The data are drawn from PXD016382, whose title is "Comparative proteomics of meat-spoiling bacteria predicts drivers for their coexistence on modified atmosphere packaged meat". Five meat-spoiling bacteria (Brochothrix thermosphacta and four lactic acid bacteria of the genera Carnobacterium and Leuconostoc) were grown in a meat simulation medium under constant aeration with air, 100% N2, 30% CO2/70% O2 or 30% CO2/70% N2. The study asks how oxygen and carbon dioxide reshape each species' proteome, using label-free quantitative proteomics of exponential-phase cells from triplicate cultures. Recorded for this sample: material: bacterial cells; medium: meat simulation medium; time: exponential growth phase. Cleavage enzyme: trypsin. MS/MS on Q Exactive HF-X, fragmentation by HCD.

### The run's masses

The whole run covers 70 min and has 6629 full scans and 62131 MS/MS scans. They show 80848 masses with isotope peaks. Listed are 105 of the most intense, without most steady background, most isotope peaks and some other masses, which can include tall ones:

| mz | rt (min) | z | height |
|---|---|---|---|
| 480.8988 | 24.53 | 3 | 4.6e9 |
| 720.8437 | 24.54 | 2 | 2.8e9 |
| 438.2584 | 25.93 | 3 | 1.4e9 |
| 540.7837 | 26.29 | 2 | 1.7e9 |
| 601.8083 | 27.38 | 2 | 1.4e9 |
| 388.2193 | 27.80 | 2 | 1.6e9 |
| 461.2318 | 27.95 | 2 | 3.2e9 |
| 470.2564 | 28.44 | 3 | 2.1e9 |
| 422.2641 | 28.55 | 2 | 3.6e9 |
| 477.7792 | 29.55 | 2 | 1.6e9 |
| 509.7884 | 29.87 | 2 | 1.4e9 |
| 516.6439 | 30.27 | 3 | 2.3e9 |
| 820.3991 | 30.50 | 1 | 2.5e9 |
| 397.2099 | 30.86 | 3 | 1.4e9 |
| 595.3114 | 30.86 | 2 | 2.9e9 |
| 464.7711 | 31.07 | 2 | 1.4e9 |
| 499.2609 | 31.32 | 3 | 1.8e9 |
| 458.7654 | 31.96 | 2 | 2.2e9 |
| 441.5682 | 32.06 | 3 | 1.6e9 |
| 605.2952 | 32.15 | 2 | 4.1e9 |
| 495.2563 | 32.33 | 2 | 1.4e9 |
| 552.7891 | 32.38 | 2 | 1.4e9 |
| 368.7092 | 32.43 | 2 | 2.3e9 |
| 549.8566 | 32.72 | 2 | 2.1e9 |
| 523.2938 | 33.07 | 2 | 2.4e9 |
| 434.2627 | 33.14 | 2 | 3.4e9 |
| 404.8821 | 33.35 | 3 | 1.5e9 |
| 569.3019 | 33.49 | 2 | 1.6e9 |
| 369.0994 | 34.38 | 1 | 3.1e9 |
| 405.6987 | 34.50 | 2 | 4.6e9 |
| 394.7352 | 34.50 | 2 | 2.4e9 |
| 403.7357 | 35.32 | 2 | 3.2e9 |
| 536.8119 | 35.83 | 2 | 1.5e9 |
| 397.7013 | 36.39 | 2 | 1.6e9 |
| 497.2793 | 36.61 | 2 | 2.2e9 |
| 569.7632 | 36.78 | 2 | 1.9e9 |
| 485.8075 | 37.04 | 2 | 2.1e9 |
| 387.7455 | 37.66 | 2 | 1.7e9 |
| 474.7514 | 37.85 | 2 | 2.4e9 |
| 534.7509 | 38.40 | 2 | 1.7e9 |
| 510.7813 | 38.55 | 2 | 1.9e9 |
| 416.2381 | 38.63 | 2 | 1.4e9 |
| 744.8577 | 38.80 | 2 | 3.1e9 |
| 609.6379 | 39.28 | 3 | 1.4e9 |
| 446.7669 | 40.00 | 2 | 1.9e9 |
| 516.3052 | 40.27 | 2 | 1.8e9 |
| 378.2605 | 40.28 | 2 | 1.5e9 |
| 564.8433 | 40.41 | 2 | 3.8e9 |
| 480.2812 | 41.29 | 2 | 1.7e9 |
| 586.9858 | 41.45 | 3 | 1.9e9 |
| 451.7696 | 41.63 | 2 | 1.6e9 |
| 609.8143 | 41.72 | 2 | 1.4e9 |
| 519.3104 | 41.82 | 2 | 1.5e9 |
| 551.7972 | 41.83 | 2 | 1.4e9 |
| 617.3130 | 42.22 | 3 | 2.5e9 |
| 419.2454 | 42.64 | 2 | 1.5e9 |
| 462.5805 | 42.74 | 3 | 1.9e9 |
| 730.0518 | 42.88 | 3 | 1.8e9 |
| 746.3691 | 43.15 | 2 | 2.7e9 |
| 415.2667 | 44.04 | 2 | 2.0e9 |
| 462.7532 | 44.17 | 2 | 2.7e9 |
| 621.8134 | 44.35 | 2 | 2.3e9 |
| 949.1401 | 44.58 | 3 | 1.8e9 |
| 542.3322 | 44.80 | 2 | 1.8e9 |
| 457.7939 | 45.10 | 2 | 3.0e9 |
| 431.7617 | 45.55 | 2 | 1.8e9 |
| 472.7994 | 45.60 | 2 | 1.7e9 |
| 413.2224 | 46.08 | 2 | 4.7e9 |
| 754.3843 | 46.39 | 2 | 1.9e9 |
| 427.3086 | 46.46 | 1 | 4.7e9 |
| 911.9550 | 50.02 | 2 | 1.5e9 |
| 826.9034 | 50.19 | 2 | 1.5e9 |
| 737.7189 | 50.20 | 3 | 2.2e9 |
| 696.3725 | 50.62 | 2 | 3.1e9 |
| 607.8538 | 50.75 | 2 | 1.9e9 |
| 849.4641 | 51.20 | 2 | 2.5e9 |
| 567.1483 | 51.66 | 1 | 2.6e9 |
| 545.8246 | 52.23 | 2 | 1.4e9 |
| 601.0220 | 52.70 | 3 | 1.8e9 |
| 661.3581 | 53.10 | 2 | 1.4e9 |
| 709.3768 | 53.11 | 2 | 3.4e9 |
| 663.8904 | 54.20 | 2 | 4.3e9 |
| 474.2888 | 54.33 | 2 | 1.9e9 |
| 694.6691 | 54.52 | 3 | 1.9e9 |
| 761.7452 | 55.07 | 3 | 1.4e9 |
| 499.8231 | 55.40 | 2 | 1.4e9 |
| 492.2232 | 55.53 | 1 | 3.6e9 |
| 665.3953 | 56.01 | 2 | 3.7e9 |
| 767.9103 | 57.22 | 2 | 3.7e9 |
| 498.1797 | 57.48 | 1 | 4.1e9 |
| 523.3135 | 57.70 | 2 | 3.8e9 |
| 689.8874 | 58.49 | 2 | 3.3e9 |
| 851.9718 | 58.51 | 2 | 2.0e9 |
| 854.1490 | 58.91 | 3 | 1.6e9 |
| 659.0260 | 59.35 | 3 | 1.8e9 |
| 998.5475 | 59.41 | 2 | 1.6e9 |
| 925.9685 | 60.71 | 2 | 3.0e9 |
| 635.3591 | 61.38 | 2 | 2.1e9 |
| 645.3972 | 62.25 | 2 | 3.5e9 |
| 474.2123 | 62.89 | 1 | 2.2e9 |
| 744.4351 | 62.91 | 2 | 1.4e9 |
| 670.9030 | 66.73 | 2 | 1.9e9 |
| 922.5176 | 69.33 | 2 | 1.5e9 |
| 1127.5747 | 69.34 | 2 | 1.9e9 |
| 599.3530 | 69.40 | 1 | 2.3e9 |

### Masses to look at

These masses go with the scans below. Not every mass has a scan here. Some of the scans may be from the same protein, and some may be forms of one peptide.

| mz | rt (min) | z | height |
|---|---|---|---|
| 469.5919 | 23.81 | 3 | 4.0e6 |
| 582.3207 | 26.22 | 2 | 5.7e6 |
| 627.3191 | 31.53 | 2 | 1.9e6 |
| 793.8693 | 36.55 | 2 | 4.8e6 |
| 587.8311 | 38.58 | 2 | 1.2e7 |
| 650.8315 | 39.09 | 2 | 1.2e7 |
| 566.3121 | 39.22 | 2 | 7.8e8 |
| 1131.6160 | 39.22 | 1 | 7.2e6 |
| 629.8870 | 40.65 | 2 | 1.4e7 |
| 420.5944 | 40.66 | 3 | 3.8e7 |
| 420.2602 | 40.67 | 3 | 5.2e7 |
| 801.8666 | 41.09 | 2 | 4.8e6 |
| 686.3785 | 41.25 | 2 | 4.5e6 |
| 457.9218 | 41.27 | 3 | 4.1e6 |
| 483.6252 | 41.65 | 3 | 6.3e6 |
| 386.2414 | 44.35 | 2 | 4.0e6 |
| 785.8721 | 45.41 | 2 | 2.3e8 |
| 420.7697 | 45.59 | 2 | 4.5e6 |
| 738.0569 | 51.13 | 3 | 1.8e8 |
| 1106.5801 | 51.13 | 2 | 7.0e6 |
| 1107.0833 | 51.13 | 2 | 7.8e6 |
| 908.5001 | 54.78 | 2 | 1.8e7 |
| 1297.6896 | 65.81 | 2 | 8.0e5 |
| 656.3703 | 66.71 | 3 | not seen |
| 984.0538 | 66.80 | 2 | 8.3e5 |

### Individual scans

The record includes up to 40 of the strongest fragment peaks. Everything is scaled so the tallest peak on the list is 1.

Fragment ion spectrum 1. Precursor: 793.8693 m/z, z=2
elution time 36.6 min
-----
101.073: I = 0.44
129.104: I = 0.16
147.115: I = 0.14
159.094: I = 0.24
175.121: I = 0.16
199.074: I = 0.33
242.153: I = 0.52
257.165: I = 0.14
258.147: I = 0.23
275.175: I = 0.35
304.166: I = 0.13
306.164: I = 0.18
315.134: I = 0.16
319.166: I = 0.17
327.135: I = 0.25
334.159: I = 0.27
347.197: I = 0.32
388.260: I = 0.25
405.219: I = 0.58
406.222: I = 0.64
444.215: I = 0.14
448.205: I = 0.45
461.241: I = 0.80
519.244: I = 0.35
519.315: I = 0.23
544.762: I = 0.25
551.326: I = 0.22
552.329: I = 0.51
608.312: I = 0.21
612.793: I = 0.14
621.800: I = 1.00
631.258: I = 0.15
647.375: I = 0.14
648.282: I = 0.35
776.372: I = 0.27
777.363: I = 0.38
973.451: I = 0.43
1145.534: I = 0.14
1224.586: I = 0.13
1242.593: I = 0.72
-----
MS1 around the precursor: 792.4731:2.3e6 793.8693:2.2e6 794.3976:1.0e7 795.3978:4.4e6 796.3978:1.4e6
Plausible peptides:
#1 DTQPGPW(+15.99)ENIEER	0.35
Protein: 30S ribosomal protein S1 (rpsA, A0AAW9K3U8), if the peptide is right
Annotated peaks:
| m/z | ion |
|---|---|
| 621.800 | y(10)++ |
| 1242.593 | y(10) |
| 101.073 | imm(Q) |
| 973.451 | y(7)-H2O |
| 199.074 | b(2)-H2O |
| 544.762 | y(8)++ |
| 327.135 | b(3)-H2O |
| 159.094 | imm(W) |
| 175.121 | y(1) |
| 612.793 | y(10)-H2O++ |
| 1145.534 | y(9) |
| 1224.586 | y(10)-H2O |
| 304.166 | y(2) |

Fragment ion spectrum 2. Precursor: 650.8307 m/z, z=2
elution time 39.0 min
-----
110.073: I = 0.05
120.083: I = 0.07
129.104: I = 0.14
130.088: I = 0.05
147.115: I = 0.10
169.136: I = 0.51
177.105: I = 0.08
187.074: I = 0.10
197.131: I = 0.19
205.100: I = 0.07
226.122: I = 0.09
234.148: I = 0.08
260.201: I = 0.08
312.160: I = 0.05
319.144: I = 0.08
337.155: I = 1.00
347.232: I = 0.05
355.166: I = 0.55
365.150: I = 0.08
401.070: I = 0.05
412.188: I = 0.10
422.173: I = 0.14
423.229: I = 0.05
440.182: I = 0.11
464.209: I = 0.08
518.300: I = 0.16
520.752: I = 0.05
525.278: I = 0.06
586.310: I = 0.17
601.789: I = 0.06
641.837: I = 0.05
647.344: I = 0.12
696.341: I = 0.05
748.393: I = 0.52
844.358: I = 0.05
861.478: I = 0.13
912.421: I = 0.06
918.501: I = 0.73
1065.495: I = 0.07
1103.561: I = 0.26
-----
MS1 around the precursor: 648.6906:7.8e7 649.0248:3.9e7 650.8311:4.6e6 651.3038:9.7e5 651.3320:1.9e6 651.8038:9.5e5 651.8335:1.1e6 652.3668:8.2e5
Plausible peptides: no reliable match

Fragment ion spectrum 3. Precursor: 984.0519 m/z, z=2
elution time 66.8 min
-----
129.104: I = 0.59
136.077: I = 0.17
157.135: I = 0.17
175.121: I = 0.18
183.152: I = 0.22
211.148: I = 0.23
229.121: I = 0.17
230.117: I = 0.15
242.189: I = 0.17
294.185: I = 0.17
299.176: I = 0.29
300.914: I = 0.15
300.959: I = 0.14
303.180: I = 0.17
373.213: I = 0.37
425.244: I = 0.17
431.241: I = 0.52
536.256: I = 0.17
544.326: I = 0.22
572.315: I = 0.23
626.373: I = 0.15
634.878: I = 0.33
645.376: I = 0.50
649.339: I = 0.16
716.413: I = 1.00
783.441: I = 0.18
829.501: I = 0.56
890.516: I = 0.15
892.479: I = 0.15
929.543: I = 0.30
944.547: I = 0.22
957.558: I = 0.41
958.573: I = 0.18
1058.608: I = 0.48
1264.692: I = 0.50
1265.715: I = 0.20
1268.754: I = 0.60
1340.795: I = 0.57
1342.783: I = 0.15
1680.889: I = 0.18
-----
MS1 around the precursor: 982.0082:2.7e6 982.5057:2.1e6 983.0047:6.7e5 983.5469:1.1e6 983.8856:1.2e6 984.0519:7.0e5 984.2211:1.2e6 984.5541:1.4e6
Plausible peptides:
#1 DLLTFLPHSLLNVMPEK	0.60
Protein: Ribonuclease HIII (rnhC, A0AAW9K1T3), if the peptide is right
Annotated peaks:
| m/z | ion |
|---|---|
| 1264.692 | y(11) |
| 373.213 | y(3) |
| 572.315 | b(5)-H2O |
| 229.121 | b(2) |
| 425.244 | b(4)-H2O |

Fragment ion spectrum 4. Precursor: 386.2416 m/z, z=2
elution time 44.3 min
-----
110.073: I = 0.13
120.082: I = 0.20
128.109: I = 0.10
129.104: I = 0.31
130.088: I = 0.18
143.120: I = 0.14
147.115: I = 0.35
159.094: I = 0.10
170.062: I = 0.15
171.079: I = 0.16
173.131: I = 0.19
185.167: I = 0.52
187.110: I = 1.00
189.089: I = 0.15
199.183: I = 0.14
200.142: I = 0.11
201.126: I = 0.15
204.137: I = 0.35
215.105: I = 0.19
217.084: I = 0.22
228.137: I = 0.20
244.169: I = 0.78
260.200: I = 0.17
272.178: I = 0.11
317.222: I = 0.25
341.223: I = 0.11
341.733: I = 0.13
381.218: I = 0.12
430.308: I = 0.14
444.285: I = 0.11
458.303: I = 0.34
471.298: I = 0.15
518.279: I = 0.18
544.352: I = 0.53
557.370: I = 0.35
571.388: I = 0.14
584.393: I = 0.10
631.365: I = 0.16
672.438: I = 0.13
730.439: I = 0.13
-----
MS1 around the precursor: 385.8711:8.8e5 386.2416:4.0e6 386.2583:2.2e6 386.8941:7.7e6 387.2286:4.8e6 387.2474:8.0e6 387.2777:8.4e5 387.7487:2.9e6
Plausible peptides:
#1 GGINLLGK	0.90
Protein: Ribonuclease HIII (rnhC, A0AAW9K1T3)
Annotated peaks:
| m/z | ion |
|---|---|
| 187.110 | y(2)-NH3 |
| 544.352 | y(5) |
| 204.137 | y(2) |
| 147.115 | y(1) |
| 129.104 | y(1)-H2O |
| 317.222 | y(3) |
| 228.137 | b(3) |
| 130.088 | y(1)-NH3 |
| 430.308 | y(4) |
| 200.142 | a(3) |
| 341.223 | internal-INL |
Probably co-isolated: LVTDVLHYAK (3+), giving y(3) 381.218, y(4) 518.279, y(5) 631.365, y(6) 730.439

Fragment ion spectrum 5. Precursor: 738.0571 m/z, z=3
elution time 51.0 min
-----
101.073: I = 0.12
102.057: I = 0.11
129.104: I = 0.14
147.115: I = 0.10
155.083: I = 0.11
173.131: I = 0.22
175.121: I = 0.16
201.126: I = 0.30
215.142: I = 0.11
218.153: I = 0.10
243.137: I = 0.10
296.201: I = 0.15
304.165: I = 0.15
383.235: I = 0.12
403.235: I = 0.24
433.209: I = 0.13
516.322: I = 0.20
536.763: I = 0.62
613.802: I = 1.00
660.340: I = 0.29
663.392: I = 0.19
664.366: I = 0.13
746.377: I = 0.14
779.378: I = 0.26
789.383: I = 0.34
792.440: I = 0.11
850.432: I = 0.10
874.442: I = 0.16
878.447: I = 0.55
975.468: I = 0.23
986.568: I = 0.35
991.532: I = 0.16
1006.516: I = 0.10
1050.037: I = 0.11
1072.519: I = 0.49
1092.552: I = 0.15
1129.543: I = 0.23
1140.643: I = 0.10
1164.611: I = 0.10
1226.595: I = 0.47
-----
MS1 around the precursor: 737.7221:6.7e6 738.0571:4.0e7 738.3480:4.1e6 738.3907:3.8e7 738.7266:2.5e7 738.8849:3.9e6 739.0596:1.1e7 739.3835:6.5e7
Plausible peptides:
#1 ISLSIKDTQPGPWENIEER	0.99
Protein: 30S ribosomal protein S1 (rpsA, A0AAW9K3U8)
Annotated peaks:
| m/z | ion |
|---|---|
| 613.802 | y(10)++ |
| 536.763 | y(8)++ |
| 1072.519 | y(8) |
| 1226.595 | y(10) |
| 986.568 | b(9) |
| 789.383 | y(6) |
| 201.126 | b(2) |
| 660.340 | y(5) |
| 1129.543 | y(9) |
| 975.468 | y(7) |
| 173.131 | a(2) |
| 175.121 | y(1) |
| 304.165 | y(2) |
| 296.201 | b(3)-H2O |
| 433.209 | y(3) |
| 383.235 | b(4)-H2O |
| 101.073 | imm(Q) |
| 155.083 | internal-PG |
| 215.142 | internal-IE-CO |
| 102.057 | imm(E) |
| 1050.037 | y(18)++ |
| 1006.516 | y(17)++ |
| 1140.643 | b(11) |
| 243.137 | internal-IE |
Probably co-isolated: LGEHNIDVLEGNEQFINAAK (3+), giving y(1) 147.115, y(2) 218.153, y(4) 403.235, y(5) 516.322, y(6) 663.392, b(7) 779.378, b(8) 878.447, b(9) 991.532

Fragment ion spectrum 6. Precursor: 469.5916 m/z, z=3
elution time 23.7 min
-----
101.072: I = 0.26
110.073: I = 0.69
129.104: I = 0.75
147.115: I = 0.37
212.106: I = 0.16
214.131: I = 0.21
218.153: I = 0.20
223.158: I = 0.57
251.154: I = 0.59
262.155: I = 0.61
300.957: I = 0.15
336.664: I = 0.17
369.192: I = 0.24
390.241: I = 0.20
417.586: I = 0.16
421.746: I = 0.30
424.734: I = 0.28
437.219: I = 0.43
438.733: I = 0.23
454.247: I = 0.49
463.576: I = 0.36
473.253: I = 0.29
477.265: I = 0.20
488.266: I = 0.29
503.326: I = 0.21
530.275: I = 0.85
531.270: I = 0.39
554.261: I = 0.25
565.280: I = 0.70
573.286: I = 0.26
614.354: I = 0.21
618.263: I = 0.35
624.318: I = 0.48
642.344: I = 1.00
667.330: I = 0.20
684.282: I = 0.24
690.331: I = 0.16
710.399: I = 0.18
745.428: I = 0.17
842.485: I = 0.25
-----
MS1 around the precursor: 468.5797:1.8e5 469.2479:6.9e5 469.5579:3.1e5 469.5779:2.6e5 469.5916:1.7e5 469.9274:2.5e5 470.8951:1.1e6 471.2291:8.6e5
Plausible peptides:
#1 HIADQPNQIKDK	0.99
Protein: Ribonuclease HIII (rnhC, A0AAW9K1T3)
Annotated peaks:
| m/z | ion |
|---|---|
| 129.104 | y(1)-H2O |
| 565.280 | b(5) |
| 110.073 | imm(H) |
| 251.154 | b(2) |
| 223.158 | a(2) |
| 437.219 | b(4) |
| 147.115 | y(1) |
| 421.746 | y(7)++ |
| 101.072 | imm(Q) |
| 842.485 | y(7) |
| 503.326 | y(4) |
| 614.354 | y(5)-NH3 |
| 390.241 | y(3) |
| 477.265 | y(8)-NH3++ |
| 745.428 | y(6) |

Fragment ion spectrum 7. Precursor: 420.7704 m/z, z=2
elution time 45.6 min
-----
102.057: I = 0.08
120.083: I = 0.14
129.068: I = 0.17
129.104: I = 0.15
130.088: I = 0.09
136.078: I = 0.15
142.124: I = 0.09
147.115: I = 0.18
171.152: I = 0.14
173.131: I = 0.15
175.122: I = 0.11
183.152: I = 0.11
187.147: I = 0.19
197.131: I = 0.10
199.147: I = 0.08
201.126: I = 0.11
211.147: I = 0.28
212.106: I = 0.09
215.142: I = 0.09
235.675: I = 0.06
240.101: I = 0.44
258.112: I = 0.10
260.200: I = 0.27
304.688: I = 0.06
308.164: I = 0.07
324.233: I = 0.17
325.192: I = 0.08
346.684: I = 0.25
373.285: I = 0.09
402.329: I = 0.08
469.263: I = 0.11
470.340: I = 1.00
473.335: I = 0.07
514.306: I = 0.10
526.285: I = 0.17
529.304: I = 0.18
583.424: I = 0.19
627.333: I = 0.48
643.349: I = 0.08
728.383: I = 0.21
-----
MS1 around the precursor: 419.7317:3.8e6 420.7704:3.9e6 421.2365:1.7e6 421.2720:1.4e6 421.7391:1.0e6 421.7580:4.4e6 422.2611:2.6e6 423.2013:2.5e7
Plausible peptides:
#1 EQIPLLK	0.99
Protein: Ribonuclease HIII (rnhC, A0AAW9K1T3)
Annotated peaks:
| m/z | ion |
|---|---|
| 470.340 | y(4) |
| 240.101 | b(2)-H2O |
| 260.200 | y(2) |
| 583.424 | y(5) |
| 147.115 | y(1) |
| 324.233 | internal-IPL |
| 129.104 | y(1)-H2O |
| 258.112 | b(2) |
| 130.088 | y(1)-NH3 |
| 373.285 | y(3) |
| 102.057 | a(1) |
| 235.675 | y(4)++ |
Probably co-isolated: LTTGFFR (2+), giving y(1) 175.122, b(2) 215.142, y(3) 469.263, y(4) 526.285, y(5) 627.333, y(6) 728.383

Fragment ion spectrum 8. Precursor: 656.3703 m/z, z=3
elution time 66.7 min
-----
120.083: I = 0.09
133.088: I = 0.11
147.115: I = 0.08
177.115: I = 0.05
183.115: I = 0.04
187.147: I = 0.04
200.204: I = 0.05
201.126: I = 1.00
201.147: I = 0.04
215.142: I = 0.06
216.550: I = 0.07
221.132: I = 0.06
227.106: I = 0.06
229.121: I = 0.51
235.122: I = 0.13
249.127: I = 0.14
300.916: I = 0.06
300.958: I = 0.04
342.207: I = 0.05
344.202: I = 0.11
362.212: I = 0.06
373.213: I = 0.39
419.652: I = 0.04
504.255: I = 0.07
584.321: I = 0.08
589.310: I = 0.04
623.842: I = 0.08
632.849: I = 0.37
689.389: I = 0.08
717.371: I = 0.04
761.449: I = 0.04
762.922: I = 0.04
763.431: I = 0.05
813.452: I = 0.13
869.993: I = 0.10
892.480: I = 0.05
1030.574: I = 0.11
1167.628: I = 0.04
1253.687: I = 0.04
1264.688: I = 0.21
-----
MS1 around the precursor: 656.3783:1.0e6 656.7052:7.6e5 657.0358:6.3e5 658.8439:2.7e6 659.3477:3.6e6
Plausible peptides:
#1 DLLTFLPHSLLNVMPEK	0.99
Protein: Ribonuclease HIII (rnhC, A0AAW9K1T3)
Annotated peaks:
| m/z | ion |
|---|---|
| 201.126 | a(2) |
| 229.121 | b(2) |
| 373.213 | y(3) |
| 632.849 | y(11)++ |
| 1264.688 | y(11) |
| 249.127 | internal-TF |
| 813.452 | y(14)++ |
| 235.122 | internal-PH |
| 344.202 | internal-LTF-H2O |
| 1030.574 | y(9) |
| 869.993 | y(15)++ |
| 120.083 | imm(F) |
| 584.321 | y(10)++ |
| 623.842 | y(11)-H2O++ |
| 147.115 | y(1) |
| 689.389 | y(12)++ |
| 504.255 | y(4) |
| 227.106 | internal-PE |
| 221.132 | internal-TF-CO |
| 215.142 | internal-LT |
| 362.212 | internal-LTF |
| 342.207 | b(3) |
| 763.431 | y(13)++ 13C |
| 762.922 | y(13)++ |
| 717.371 | y(6) |
| 187.147 | internal-LT-CO |
| 1167.628 | y(10) |

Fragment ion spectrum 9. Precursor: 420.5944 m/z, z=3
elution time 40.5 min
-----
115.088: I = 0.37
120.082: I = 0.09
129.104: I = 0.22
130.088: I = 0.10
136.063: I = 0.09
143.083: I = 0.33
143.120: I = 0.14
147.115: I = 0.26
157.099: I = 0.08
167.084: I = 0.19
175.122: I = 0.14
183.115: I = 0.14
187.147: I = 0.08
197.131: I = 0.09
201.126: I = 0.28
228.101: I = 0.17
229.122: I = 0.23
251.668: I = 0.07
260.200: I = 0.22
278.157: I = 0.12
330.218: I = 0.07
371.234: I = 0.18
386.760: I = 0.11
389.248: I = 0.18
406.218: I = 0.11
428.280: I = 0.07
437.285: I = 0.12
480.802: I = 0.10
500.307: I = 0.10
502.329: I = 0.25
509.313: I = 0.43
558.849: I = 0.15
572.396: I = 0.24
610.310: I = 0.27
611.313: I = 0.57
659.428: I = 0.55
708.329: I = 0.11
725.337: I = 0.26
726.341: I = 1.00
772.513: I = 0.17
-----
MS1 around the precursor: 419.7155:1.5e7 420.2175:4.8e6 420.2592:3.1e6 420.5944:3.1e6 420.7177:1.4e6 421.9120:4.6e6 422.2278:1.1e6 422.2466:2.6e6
Plausible peptides:
#1 AAVGSTLSGIVKR via the M+1 peak	0.99
Protein: 30S ribosomal protein S1 (rpsA, A0AAW9K3U8)
Annotated peaks:
| m/z | ion |
|---|---|
| 659.428 | y(6) |
| 509.313 | y(10)++ |
| 115.088 | a(2) |
| 143.083 | b(2) |
| 572.396 | y(5) |
| 371.234 | internal-LSGI |
| 772.513 | y(7) |
| 558.849 | y(11)++ |
| 175.122 | y(1) |
| 437.285 | y(8)++ |
| 386.760 | y(7)++ |
| 480.802 | y(9)++ |
| 500.307 | y(10)-H2O++ |
| 428.280 | y(8)-H2O++ |
| 330.218 | y(6)++ |

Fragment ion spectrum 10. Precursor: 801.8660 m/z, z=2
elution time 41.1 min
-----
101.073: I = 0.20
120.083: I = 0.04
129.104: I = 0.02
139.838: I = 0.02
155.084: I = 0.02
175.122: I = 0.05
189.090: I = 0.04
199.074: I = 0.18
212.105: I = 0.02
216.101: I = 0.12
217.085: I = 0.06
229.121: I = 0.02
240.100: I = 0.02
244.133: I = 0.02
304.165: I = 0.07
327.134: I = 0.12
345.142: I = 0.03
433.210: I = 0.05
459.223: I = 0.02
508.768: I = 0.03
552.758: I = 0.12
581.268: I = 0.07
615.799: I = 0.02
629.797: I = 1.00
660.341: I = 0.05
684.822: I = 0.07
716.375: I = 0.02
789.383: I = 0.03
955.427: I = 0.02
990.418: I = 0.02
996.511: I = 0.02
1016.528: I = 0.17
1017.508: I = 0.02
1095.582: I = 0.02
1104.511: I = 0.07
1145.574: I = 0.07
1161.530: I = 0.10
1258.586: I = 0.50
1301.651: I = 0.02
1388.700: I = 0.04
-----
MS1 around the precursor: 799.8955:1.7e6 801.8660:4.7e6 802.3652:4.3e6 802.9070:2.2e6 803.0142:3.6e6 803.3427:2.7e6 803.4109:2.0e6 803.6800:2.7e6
Compared with scan 5, the neutral mass is about 609.43 Da lighter. Recurring here: that scan's y(1), y(2), y(3), y(5) and y(6).
Plausible peptides:
#1 DTQPGPW(+31.99)ENIEER	0.90
Protein: 30S ribosomal protein S1 (rpsA, A0AAW9K3U8)
Annotated peaks:
| m/z | ion |
|---|---|
| 629.797 | y(10)++ |
| 1258.586 | y(10) |
| 101.073 | imm(Q) |
| 199.074 | b(2)-H2O |
| 327.134 | b(3)-H2O |
| 552.758 | y(8)++ |
| 1161.530 | y(9) |
| 1104.511 | y(8) |
| 684.822 | y(11)-H2O++ |
| 304.165 | y(2) |
| 581.268 | y(9)++ |
| 217.085 | b(2) |
| 433.210 | y(3) |
| 175.122 | y(1) |
| 660.341 | y(5) |
| 189.090 | a(2) |
| 345.142 | b(3) |
| 789.383 | y(6) |
| 155.084 | internal-PG |

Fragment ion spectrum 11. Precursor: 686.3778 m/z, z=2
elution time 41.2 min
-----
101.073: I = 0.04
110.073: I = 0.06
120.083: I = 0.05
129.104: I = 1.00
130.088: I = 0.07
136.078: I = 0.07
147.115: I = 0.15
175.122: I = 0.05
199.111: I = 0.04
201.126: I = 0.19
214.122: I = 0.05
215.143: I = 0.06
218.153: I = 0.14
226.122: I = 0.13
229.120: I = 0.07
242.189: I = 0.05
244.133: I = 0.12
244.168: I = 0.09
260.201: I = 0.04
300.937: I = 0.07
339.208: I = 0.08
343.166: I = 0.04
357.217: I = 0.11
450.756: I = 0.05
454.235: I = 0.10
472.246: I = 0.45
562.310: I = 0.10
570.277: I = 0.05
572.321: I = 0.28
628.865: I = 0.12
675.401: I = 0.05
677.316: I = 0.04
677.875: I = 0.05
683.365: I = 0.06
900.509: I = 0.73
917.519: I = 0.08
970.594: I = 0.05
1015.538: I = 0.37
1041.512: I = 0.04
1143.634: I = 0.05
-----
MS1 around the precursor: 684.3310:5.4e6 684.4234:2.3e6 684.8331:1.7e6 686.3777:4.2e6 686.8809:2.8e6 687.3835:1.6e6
Plausible peptides:
#1 DLKDPQIC(+57.02)AIAK	0.99
Protein: Ribonuclease HIII (rnhC, A0AAW9K1T3)
Annotated peaks:
| m/z | ion |
|---|---|
| 129.104 | y(1)-H2O |
| 900.509 | y(8) |
| 472.246 | b(4) |
| 1015.538 | y(9) |
| 572.321 | y(10)++ |
| 201.126 | a(2) |
| 147.115 | y(1) |
| 218.153 | y(2) |
| 226.122 | internal-PQ |
| 628.865 | y(11)++ |
| 244.133 | internal-KD |
| 357.217 | b(3) |
| 454.235 | b(4)-H2O |
| 562.310 | y(5) |
| 339.208 | b(3)-H2O |
| 130.088 | y(1)-NH3 |
| 229.120 | b(2) |
| 683.365 | internal-PQIC(+57.02)AI |
| 242.189 | internal-LK |
| 570.277 | internal-PQIC(+57.02)A |
| 1143.634 | y(10) |
| 450.756 | y(8)++ |
| 675.401 | y(6) |
| 101.073 | imm(Q) |
| 1041.512 | b(9) |

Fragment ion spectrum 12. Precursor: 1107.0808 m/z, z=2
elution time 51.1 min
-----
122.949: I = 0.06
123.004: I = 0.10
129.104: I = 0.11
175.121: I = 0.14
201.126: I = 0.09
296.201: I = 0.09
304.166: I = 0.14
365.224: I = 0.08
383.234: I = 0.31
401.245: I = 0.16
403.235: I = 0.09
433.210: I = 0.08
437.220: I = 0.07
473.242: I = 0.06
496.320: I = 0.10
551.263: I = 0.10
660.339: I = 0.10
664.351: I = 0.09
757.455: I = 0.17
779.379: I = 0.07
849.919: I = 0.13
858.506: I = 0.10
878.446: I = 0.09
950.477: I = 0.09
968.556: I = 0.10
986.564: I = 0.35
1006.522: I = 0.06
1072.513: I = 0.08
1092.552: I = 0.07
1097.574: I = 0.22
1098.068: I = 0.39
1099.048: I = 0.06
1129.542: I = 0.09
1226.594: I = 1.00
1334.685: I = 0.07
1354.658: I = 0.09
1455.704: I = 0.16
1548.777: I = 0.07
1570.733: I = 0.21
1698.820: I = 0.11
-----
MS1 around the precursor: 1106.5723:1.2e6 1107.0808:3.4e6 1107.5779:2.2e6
Plausible peptides:
#1 ISLSIKDTQPGPWENIEER via the M+1 peak	0.99
Protein: 30S ribosomal protein S1 (rpsA, A0AAW9K3U8)
Annotated peaks:
| m/z | ion |
|---|---|
| 1226.594 | y(10) |
| 1098.068 | precursor-NH3++ |
| 986.564 | b(9) |
| 383.234 | b(4)-H2O |
| 1097.574 | precursor-H2O++ |
| 1570.733 | y(13) |
| 757.455 | b(7) |
| 401.245 | b(4) |
| 1455.704 | y(12) |
| 304.166 | y(2) |
| 175.121 | y(1) |
| 849.919 | y(14)++ |
| 1698.820 | y(14) |
| 858.506 | b(8) |
| 496.320 | b(5)-H2O |
| 968.556 | b(9)-H2O |
| 660.339 | y(5) |
| 1354.658 | y(11) |
| 296.201 | b(3)-H2O |
| 1129.542 | y(9) |
| 201.126 | b(2) |
| 433.210 | y(3) |
| 1072.513 | y(8) |
| 1006.522 | y(17)++ |
| 473.242 | internal-KDTQ |

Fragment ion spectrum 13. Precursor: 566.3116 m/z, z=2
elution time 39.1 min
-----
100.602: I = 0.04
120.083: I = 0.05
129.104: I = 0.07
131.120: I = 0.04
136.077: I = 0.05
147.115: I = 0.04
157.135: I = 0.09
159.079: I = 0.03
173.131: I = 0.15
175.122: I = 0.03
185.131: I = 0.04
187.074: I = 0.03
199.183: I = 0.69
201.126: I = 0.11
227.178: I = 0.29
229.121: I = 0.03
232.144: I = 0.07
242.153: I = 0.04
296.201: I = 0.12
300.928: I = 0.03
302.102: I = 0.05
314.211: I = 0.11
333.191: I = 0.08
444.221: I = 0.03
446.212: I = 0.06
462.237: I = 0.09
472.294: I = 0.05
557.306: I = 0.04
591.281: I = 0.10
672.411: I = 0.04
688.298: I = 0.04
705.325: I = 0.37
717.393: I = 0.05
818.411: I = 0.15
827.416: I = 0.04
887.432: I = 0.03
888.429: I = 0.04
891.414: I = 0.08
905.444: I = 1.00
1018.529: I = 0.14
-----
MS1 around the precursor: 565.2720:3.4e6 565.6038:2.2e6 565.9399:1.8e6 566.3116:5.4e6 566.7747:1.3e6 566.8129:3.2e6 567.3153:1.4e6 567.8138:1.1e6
Plausible peptides:
#1 ILSINEETGR	0.99
Protein: 30S ribosomal protein S1 (rpsA, A0AAW9K3U8)
Annotated peaks:
| m/z | ion |
|---|---|
| 905.444 | y(8) |
| 199.183 | a(2) |
| 705.325 | y(6) |
| 227.178 | b(2) |
| 173.131 | internal-LS-CO |
| 818.411 | y(7) |
| 1018.529 | y(9) |
| 296.201 | b(3)-H2O |
| 201.126 | internal-LS |
| 314.211 | b(3) |
| 591.281 | y(5) |
| 462.237 | y(4) |
| 333.191 | y(3) |
| 232.144 | y(2) |
| 688.298 | y(6)-NH3 |
| 557.306 | precursor-H2O++ |
| 159.079 | internal-TG |
| 175.122 | y(1) |
| 887.432 | y(8)-H2O |

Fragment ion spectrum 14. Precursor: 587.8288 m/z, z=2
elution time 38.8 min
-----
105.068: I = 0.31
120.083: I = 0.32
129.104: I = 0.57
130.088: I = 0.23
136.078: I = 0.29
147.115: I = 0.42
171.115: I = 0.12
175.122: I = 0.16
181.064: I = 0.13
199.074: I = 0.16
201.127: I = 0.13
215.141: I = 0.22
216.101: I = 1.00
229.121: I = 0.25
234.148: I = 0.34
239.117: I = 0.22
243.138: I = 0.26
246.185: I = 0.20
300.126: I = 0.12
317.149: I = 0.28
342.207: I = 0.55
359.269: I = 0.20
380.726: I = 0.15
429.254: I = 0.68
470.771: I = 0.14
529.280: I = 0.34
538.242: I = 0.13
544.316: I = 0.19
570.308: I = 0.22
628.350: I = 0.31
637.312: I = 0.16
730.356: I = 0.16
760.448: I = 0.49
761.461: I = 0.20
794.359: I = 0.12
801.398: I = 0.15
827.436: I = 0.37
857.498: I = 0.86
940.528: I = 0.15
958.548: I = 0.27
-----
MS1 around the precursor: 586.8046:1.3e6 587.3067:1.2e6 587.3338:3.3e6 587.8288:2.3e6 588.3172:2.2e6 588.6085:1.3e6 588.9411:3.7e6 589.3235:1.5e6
Plausible peptides:
#1 SQTPPGAVFAAK via the M+1 peak	0.80
Protein: Ribonuclease HIII (rnhC, A0AAW9K1T3), if the peptide is right
Annotated peaks:
| m/z | ion |
|---|---|
| 216.101 | b(2) |
| 857.498 | y(9) |
| 429.254 | y(9)++ |
| 129.104 | y(1)-H2O |
| 760.448 | y(8) |
| 147.115 | y(1) |
| 120.083 | imm(F) |
| 317.149 | b(3) |
| 958.548 | y(10) |
| 130.088 | y(1)-NH3 |
| 199.074 | b(2)-NH3 |
| 380.726 | y(8)++ |
| 470.771 | y(10)-H2O++ |
| 201.127 | y(2)-NH3 |
| 300.126 | b(3)-NH3 |
| 171.115 | internal-AV |

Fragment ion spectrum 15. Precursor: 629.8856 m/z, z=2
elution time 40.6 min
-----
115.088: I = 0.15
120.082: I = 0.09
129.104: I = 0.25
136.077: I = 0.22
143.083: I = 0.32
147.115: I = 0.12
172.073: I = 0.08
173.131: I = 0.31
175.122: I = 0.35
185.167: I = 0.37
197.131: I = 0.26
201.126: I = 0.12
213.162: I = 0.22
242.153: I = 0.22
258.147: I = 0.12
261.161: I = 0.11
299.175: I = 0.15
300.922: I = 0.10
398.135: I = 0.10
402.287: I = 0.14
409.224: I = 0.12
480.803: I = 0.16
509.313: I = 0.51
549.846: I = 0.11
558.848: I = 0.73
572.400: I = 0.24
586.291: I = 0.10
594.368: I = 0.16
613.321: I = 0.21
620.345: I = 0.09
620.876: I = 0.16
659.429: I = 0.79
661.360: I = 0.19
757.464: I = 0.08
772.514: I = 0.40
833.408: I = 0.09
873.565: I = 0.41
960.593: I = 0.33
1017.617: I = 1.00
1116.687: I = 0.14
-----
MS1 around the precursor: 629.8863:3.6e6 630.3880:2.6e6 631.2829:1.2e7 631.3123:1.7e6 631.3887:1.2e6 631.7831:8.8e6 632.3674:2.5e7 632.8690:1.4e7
Plausible peptides:
#1 AAVGSTLSGIVKR	0.99
Protein: 30S ribosomal protein S1 (rpsA, A0AAW9K3U8)
Annotated peaks:
| m/z | ion |
|---|---|
| 1017.617 | y(10) |
| 659.429 | y(6) |
| 558.848 | y(11)++ |
| 509.313 | y(10)++ |
| 873.565 | y(8) |
| 772.514 | y(7) |
| 185.167 | internal-IV-CO |
| 175.122 | y(1) |
| 960.593 | y(9) |
| 143.083 | b(2) |
| 173.131 | internal-LS-CO |
| 572.400 | y(5) |
| 213.162 | internal-IV |
| 242.153 | b(3) |
| 480.803 | y(9)++ |
| 620.876 | precursor-H2O++ |
| 594.368 | y(12)++ |
| 115.088 | a(2) |
| 299.175 | b(4) |
| 1116.687 | y(11) |
| 402.287 | y(3) |
| 258.147 | internal-LSG |
| 201.126 | internal-LS |
| 549.846 | y(11)-H2O++ |

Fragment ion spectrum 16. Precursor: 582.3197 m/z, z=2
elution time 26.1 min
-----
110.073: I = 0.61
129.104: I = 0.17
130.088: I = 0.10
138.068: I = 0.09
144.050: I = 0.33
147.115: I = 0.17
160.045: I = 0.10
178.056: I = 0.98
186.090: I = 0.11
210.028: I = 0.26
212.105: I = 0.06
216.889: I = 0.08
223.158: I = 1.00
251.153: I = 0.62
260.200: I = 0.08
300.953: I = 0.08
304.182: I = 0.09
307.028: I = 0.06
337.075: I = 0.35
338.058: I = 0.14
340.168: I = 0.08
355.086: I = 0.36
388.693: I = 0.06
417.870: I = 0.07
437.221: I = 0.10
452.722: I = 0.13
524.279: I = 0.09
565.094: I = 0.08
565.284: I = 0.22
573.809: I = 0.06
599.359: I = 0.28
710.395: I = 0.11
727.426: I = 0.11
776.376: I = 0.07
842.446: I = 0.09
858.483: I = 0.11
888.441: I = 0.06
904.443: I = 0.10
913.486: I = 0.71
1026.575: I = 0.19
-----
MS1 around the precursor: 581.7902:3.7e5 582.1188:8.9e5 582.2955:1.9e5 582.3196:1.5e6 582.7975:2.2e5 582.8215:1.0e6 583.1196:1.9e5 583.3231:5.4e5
Compared with scan 6, this peptide measures about 243.13 Da lighter. Recurring here: scan 6's b(2), b(4), b(5) and y(1). Shifted by that mass: that scan's y(4) to 260.200 (y(2) here), y(7) to 599.359 (y(5) here).
Plausible peptides:
#1 HIADQPNQIK	0.99
Protein: Ribonuclease HIII (rnhC, A0AAW9K1T3)
Annotated peaks:
| m/z | ion |
|---|---|
| 223.158 | a(2) |
| 913.486 | y(8) |
| 251.153 | b(2) |
| 110.073 | imm(H) |
| 599.359 | y(5) |
| 565.284 | b(5) |
| 1026.575 | y(9) |
| 147.115 | y(1) |
| 129.104 | y(1)-H2O |
| 452.722 | b(8)++ |
| 727.426 | y(6) |
| 710.395 | y(6)-NH3 |
| 437.221 | b(4) |
| 130.088 | y(1)-NH3 |
| 904.443 | b(8) |
| 842.446 | y(7) |
| 304.182 | b(3)-H2O |
| 260.200 | y(2) |
| 340.168 | internal-QPN |
| 776.376 | b(7) |
| 388.693 | b(7)++ |
| 573.809 | precursor-NH3++ |
| 212.105 | internal-PN |

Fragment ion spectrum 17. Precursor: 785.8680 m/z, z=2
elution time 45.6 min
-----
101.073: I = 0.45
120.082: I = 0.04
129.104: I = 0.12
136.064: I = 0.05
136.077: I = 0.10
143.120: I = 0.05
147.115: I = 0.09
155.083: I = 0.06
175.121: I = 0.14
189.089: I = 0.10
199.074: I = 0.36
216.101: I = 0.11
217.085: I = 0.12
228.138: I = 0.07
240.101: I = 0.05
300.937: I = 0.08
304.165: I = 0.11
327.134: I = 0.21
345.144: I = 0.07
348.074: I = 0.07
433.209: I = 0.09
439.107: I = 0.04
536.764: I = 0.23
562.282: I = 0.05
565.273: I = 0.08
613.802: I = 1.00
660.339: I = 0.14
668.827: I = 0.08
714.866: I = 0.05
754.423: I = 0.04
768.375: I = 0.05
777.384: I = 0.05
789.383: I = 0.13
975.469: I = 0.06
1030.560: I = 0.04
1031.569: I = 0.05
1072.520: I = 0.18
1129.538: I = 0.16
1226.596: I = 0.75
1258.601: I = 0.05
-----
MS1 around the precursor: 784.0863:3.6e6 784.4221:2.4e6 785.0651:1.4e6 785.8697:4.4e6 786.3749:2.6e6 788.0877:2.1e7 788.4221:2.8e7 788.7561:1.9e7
Compared with scan 10, this peptide measures about 32.00 Da lighter. Recurring here: scan 10's b(2), b(3), y(1), y(2), y(3), y(5) and y(6). Shifted by that mass, divided by the ion's charge: scan 10's y(8) to 1072.520, y(8)++ to 536.764, y(9) to 1129.538, y(9)++ to 565.273, y(10) to 1226.596.
Plausible peptides:
#1 DTQPGPWENIEER	0.99
Protein: 30S ribosomal protein S1 (rpsA, A0AAW9K3U8)
Annotated peaks:
| m/z | ion |
|---|---|
| 613.802 | y(10)++ |
| 1226.596 | y(10) |
| 101.073 | imm(Q) |
| 199.074 | b(2)-H2O |
| 536.764 | y(8)++ |
| 327.134 | b(3)-H2O |
| 1072.520 | y(8) |
| 1129.538 | y(9) |
| 660.339 | y(5) |
| 175.121 | y(1) |
| 789.383 | y(6) |
| 217.085 | b(2) |
| 304.165 | y(2) |
| 189.089 | a(2) |
| 433.209 | y(3) |
| 668.827 | y(11)-H2O++ |
| 565.273 | y(9)++ |
| 228.138 | internal-NI |
| 345.144 | b(3) |
| 975.469 | y(7) |
| 155.083 | internal-PG |

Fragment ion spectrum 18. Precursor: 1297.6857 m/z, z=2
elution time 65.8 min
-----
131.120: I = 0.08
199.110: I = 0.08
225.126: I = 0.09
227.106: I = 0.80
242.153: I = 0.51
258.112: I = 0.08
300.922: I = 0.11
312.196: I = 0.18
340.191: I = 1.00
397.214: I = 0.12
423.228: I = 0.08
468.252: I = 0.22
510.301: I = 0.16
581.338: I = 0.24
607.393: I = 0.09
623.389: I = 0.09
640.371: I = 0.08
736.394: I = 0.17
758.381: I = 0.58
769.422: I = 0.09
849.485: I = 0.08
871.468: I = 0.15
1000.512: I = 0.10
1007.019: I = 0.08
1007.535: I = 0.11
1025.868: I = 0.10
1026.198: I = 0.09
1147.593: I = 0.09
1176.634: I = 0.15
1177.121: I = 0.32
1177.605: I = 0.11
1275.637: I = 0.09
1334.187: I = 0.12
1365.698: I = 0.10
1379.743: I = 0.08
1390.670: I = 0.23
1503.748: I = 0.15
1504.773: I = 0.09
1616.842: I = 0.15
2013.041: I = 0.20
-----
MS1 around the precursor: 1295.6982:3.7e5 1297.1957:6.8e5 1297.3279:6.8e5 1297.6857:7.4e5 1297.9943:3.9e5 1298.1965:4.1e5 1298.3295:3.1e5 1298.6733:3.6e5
Plausible peptides:
#1 IQPEIPDAILIDQFELPSTYYK via the M+1 peak	0.90
Protein: Ribonuclease HIII (rnhC, A0AAW9K1T3)
Annotated peaks:
| m/z | ion |
|---|---|
| 340.191 | internal-PEI |
| 758.381 | y(6) |
| 242.153 | b(2) |
| 581.338 | b(5) |
| 1390.670 | y(11) |
| 468.252 | b(4) |
| 2013.041 | y(17) |
| 510.301 | internal-PDAIL |
| 1616.842 | y(13) |
| 871.468 | y(7) |
| 1503.748 | y(12) |
| 397.214 | internal-IPDA |
| 1000.512 | y(8) |
| 225.126 | b(2)-NH3 |
| 1275.637 | y(10) |
| 1147.593 | y(9) |
| 623.389 | internal-PDAILI |
| 1007.019 | y(17)++ |

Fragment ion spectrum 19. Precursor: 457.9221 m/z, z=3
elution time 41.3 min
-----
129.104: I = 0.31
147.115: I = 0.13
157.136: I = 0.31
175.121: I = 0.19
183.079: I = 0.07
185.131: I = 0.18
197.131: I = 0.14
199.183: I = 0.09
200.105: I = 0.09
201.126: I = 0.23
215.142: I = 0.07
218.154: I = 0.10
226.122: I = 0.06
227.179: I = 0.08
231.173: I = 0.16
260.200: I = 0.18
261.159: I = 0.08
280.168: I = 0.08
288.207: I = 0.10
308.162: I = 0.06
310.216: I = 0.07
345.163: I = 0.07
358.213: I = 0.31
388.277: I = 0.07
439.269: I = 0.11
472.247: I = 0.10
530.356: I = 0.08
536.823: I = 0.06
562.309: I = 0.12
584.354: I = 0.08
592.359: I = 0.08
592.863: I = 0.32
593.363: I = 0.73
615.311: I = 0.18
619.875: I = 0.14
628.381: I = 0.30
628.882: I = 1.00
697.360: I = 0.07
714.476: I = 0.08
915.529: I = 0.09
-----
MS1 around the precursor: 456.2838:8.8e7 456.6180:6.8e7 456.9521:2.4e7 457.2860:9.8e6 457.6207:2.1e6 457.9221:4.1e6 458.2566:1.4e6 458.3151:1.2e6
Same neutral mass as scan 11, in a different charge state and at about the same time. Recurring here: that scan's b(4), y(1), y(2) and y(5).
Plausible peptides:
#1 DLKDPQIC(+57.02)AIAK	0.90
Protein: Ribonuclease HIII (rnhC, A0AAW9K1T3)
Annotated peaks:
| m/z | ion |
|---|---|
| 129.104 | y(1)-H2O |
| 201.126 | a(2) |
| 147.115 | y(1) |
| 562.309 | y(5) |
| 472.247 | b(4) |
| 218.154 | y(2) |
| 697.360 | b(6) |

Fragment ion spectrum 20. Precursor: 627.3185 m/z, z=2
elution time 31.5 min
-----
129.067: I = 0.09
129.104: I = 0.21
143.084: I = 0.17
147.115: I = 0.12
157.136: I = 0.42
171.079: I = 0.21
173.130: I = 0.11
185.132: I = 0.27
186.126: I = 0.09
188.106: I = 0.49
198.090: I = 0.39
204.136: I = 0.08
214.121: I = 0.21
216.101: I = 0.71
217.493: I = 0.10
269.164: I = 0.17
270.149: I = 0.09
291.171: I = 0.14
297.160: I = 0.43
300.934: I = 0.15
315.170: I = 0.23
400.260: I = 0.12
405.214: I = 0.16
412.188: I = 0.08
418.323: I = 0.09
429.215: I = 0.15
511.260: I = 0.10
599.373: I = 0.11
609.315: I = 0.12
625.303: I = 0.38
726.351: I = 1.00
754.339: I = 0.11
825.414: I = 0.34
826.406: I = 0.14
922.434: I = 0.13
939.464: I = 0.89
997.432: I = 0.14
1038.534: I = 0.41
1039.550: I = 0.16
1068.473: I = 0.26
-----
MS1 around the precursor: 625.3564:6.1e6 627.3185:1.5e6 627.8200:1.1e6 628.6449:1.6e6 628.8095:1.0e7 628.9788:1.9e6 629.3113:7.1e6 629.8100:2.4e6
Plausible peptides:
#1 NTVNVTGYNSGK	0.99
Protein: Ribonuclease HIII (rnhC, A0AAW9K1T3)
Annotated peaks:
| m/z | ion |
|---|---|
| 726.351 | y(7) |
| 939.464 | y(9) |
| 216.101 | b(2) |
| 188.106 | a(2) |
| 297.160 | b(3)-H2O |
| 1038.534 | y(10) |
| 198.090 | b(2)-H2O |
| 625.303 | y(6) |
| 825.414 | y(8) |
| 315.170 | b(3) |
| 214.121 | internal-VN |
| 129.104 | y(1)-H2O |
| 405.214 | y(4) |
| 429.215 | b(4) |
| 291.171 | y(3) |
| 922.434 | y(9)-NH3 |
| 147.115 | y(1) |
| 511.260 | b(5)-NH3 |
| 186.126 | y(2)-H2O |
| 412.188 | b(4)-NH3 |
| 204.136 | y(2) |

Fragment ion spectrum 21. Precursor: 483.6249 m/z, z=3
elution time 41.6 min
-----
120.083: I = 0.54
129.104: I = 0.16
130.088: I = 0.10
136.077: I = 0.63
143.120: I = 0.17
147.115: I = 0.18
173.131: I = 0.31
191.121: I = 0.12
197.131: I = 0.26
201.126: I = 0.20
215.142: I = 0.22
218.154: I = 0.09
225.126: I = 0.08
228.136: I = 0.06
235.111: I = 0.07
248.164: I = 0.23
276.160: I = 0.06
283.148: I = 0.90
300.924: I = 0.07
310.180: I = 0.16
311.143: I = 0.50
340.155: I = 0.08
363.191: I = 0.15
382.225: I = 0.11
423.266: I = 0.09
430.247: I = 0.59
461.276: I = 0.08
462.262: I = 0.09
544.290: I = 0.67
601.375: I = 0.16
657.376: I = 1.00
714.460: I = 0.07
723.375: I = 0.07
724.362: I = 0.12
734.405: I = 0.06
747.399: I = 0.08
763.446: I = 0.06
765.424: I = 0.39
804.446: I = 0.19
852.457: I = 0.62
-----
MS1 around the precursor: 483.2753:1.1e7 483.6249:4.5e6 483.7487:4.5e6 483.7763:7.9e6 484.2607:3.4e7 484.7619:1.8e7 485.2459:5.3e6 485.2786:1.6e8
Plausible peptides:
#1 AVLHNQALGNVLAK via the M+1 peak	0.85
Protein: Ribonuclease HIII (rnhC, A0AAW9K1T3)
Annotated peaks:
| m/z | ion |
|---|---|
| 201.126 | y(2)-NH3 |
| 147.115 | y(1) |
| 143.120 | a(2) |
| 601.375 | y(6) |
| 129.104 | y(1)-H2O |
| 130.088 | y(1)-NH3 |
| 218.154 | y(2) |
| 714.460 | y(7) |
| 734.405 | b(7) |

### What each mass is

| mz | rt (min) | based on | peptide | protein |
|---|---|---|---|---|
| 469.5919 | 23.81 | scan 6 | HIADQPNQIKDK | rnhC |
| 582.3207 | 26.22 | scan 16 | HIADQPNQIK | rnhC |
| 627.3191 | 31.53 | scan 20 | NTVNVTGYNSGK | rnhC |
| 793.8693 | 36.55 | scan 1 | DTQPGPW(+15.99)ENIEER (only a guess) | rpsA, if the peptide is right |
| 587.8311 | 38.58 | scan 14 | SQTPPGAVFAAK via the M+1 peak (uncertain) | rnhC, if the peptide is right |
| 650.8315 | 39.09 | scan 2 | no label | - |
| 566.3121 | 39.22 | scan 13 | ILSINEETGR | rpsA |
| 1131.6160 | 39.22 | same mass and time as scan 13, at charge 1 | ILSINEETGR | rpsA |
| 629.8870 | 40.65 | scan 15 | AAVGSTLSGIVKR | rpsA |
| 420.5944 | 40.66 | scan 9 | AAVGSTLSGIVKR via the M+1 peak | rpsA |
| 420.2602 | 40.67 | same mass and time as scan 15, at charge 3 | AAVGSTLSGIVKR | rpsA |
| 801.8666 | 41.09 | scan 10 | DTQPGPW(+31.99)ENIEER | rpsA |
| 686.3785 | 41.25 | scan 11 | DLKDPQIC(+57.02)AIAK | rnhC |
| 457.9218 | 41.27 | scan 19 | DLKDPQIC(+57.02)AIAK | rnhC |
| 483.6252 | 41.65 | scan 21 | AVLHNQALGNVLAK via the M+1 peak | rnhC |
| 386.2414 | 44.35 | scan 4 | GGINLLGK | rnhC |
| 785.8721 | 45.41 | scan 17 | DTQPGPWENIEER | rpsA |
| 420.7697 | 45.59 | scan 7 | EQIPLLK | rnhC |
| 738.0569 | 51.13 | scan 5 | ISLSIKDTQPGPWENIEER | rpsA |
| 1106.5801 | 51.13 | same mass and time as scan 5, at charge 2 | ISLSIKDTQPGPWENIEER | rpsA |
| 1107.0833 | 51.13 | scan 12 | ISLSIKDTQPGPWENIEER via the M+1 peak | rpsA |
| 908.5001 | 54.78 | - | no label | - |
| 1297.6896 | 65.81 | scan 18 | IQPEIPDAILIDQFELPSTYYK via the M+1 peak | rnhC |
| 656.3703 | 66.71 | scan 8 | DLLTFLPHSLLNVMPEK | rnhC |
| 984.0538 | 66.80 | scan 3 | DLLTFLPHSLLNVMPEK (uncertain) | rnhC, if the peptide is right |

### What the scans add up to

- Scans 4, 6, 7, 8, 11, 16, 18, 19, 20 and 21: 9 peptides of Ribonuclease HIII (rnhC, A0AAW9K1T3). These scans cover residues 39-50, 125-131, 140-168, 183-230 and 289-296 of its 317 residues. Scans 3 and 14 may belong here too.
- Scans 5, 9, 10, 12, 13, 15 and 17: 4 peptides of 30S ribosomal protein S1 (rpsA, A0AAW9K3U8). These scans cover residues 254-295 of its 402 residues. Scan 1 may belong here too.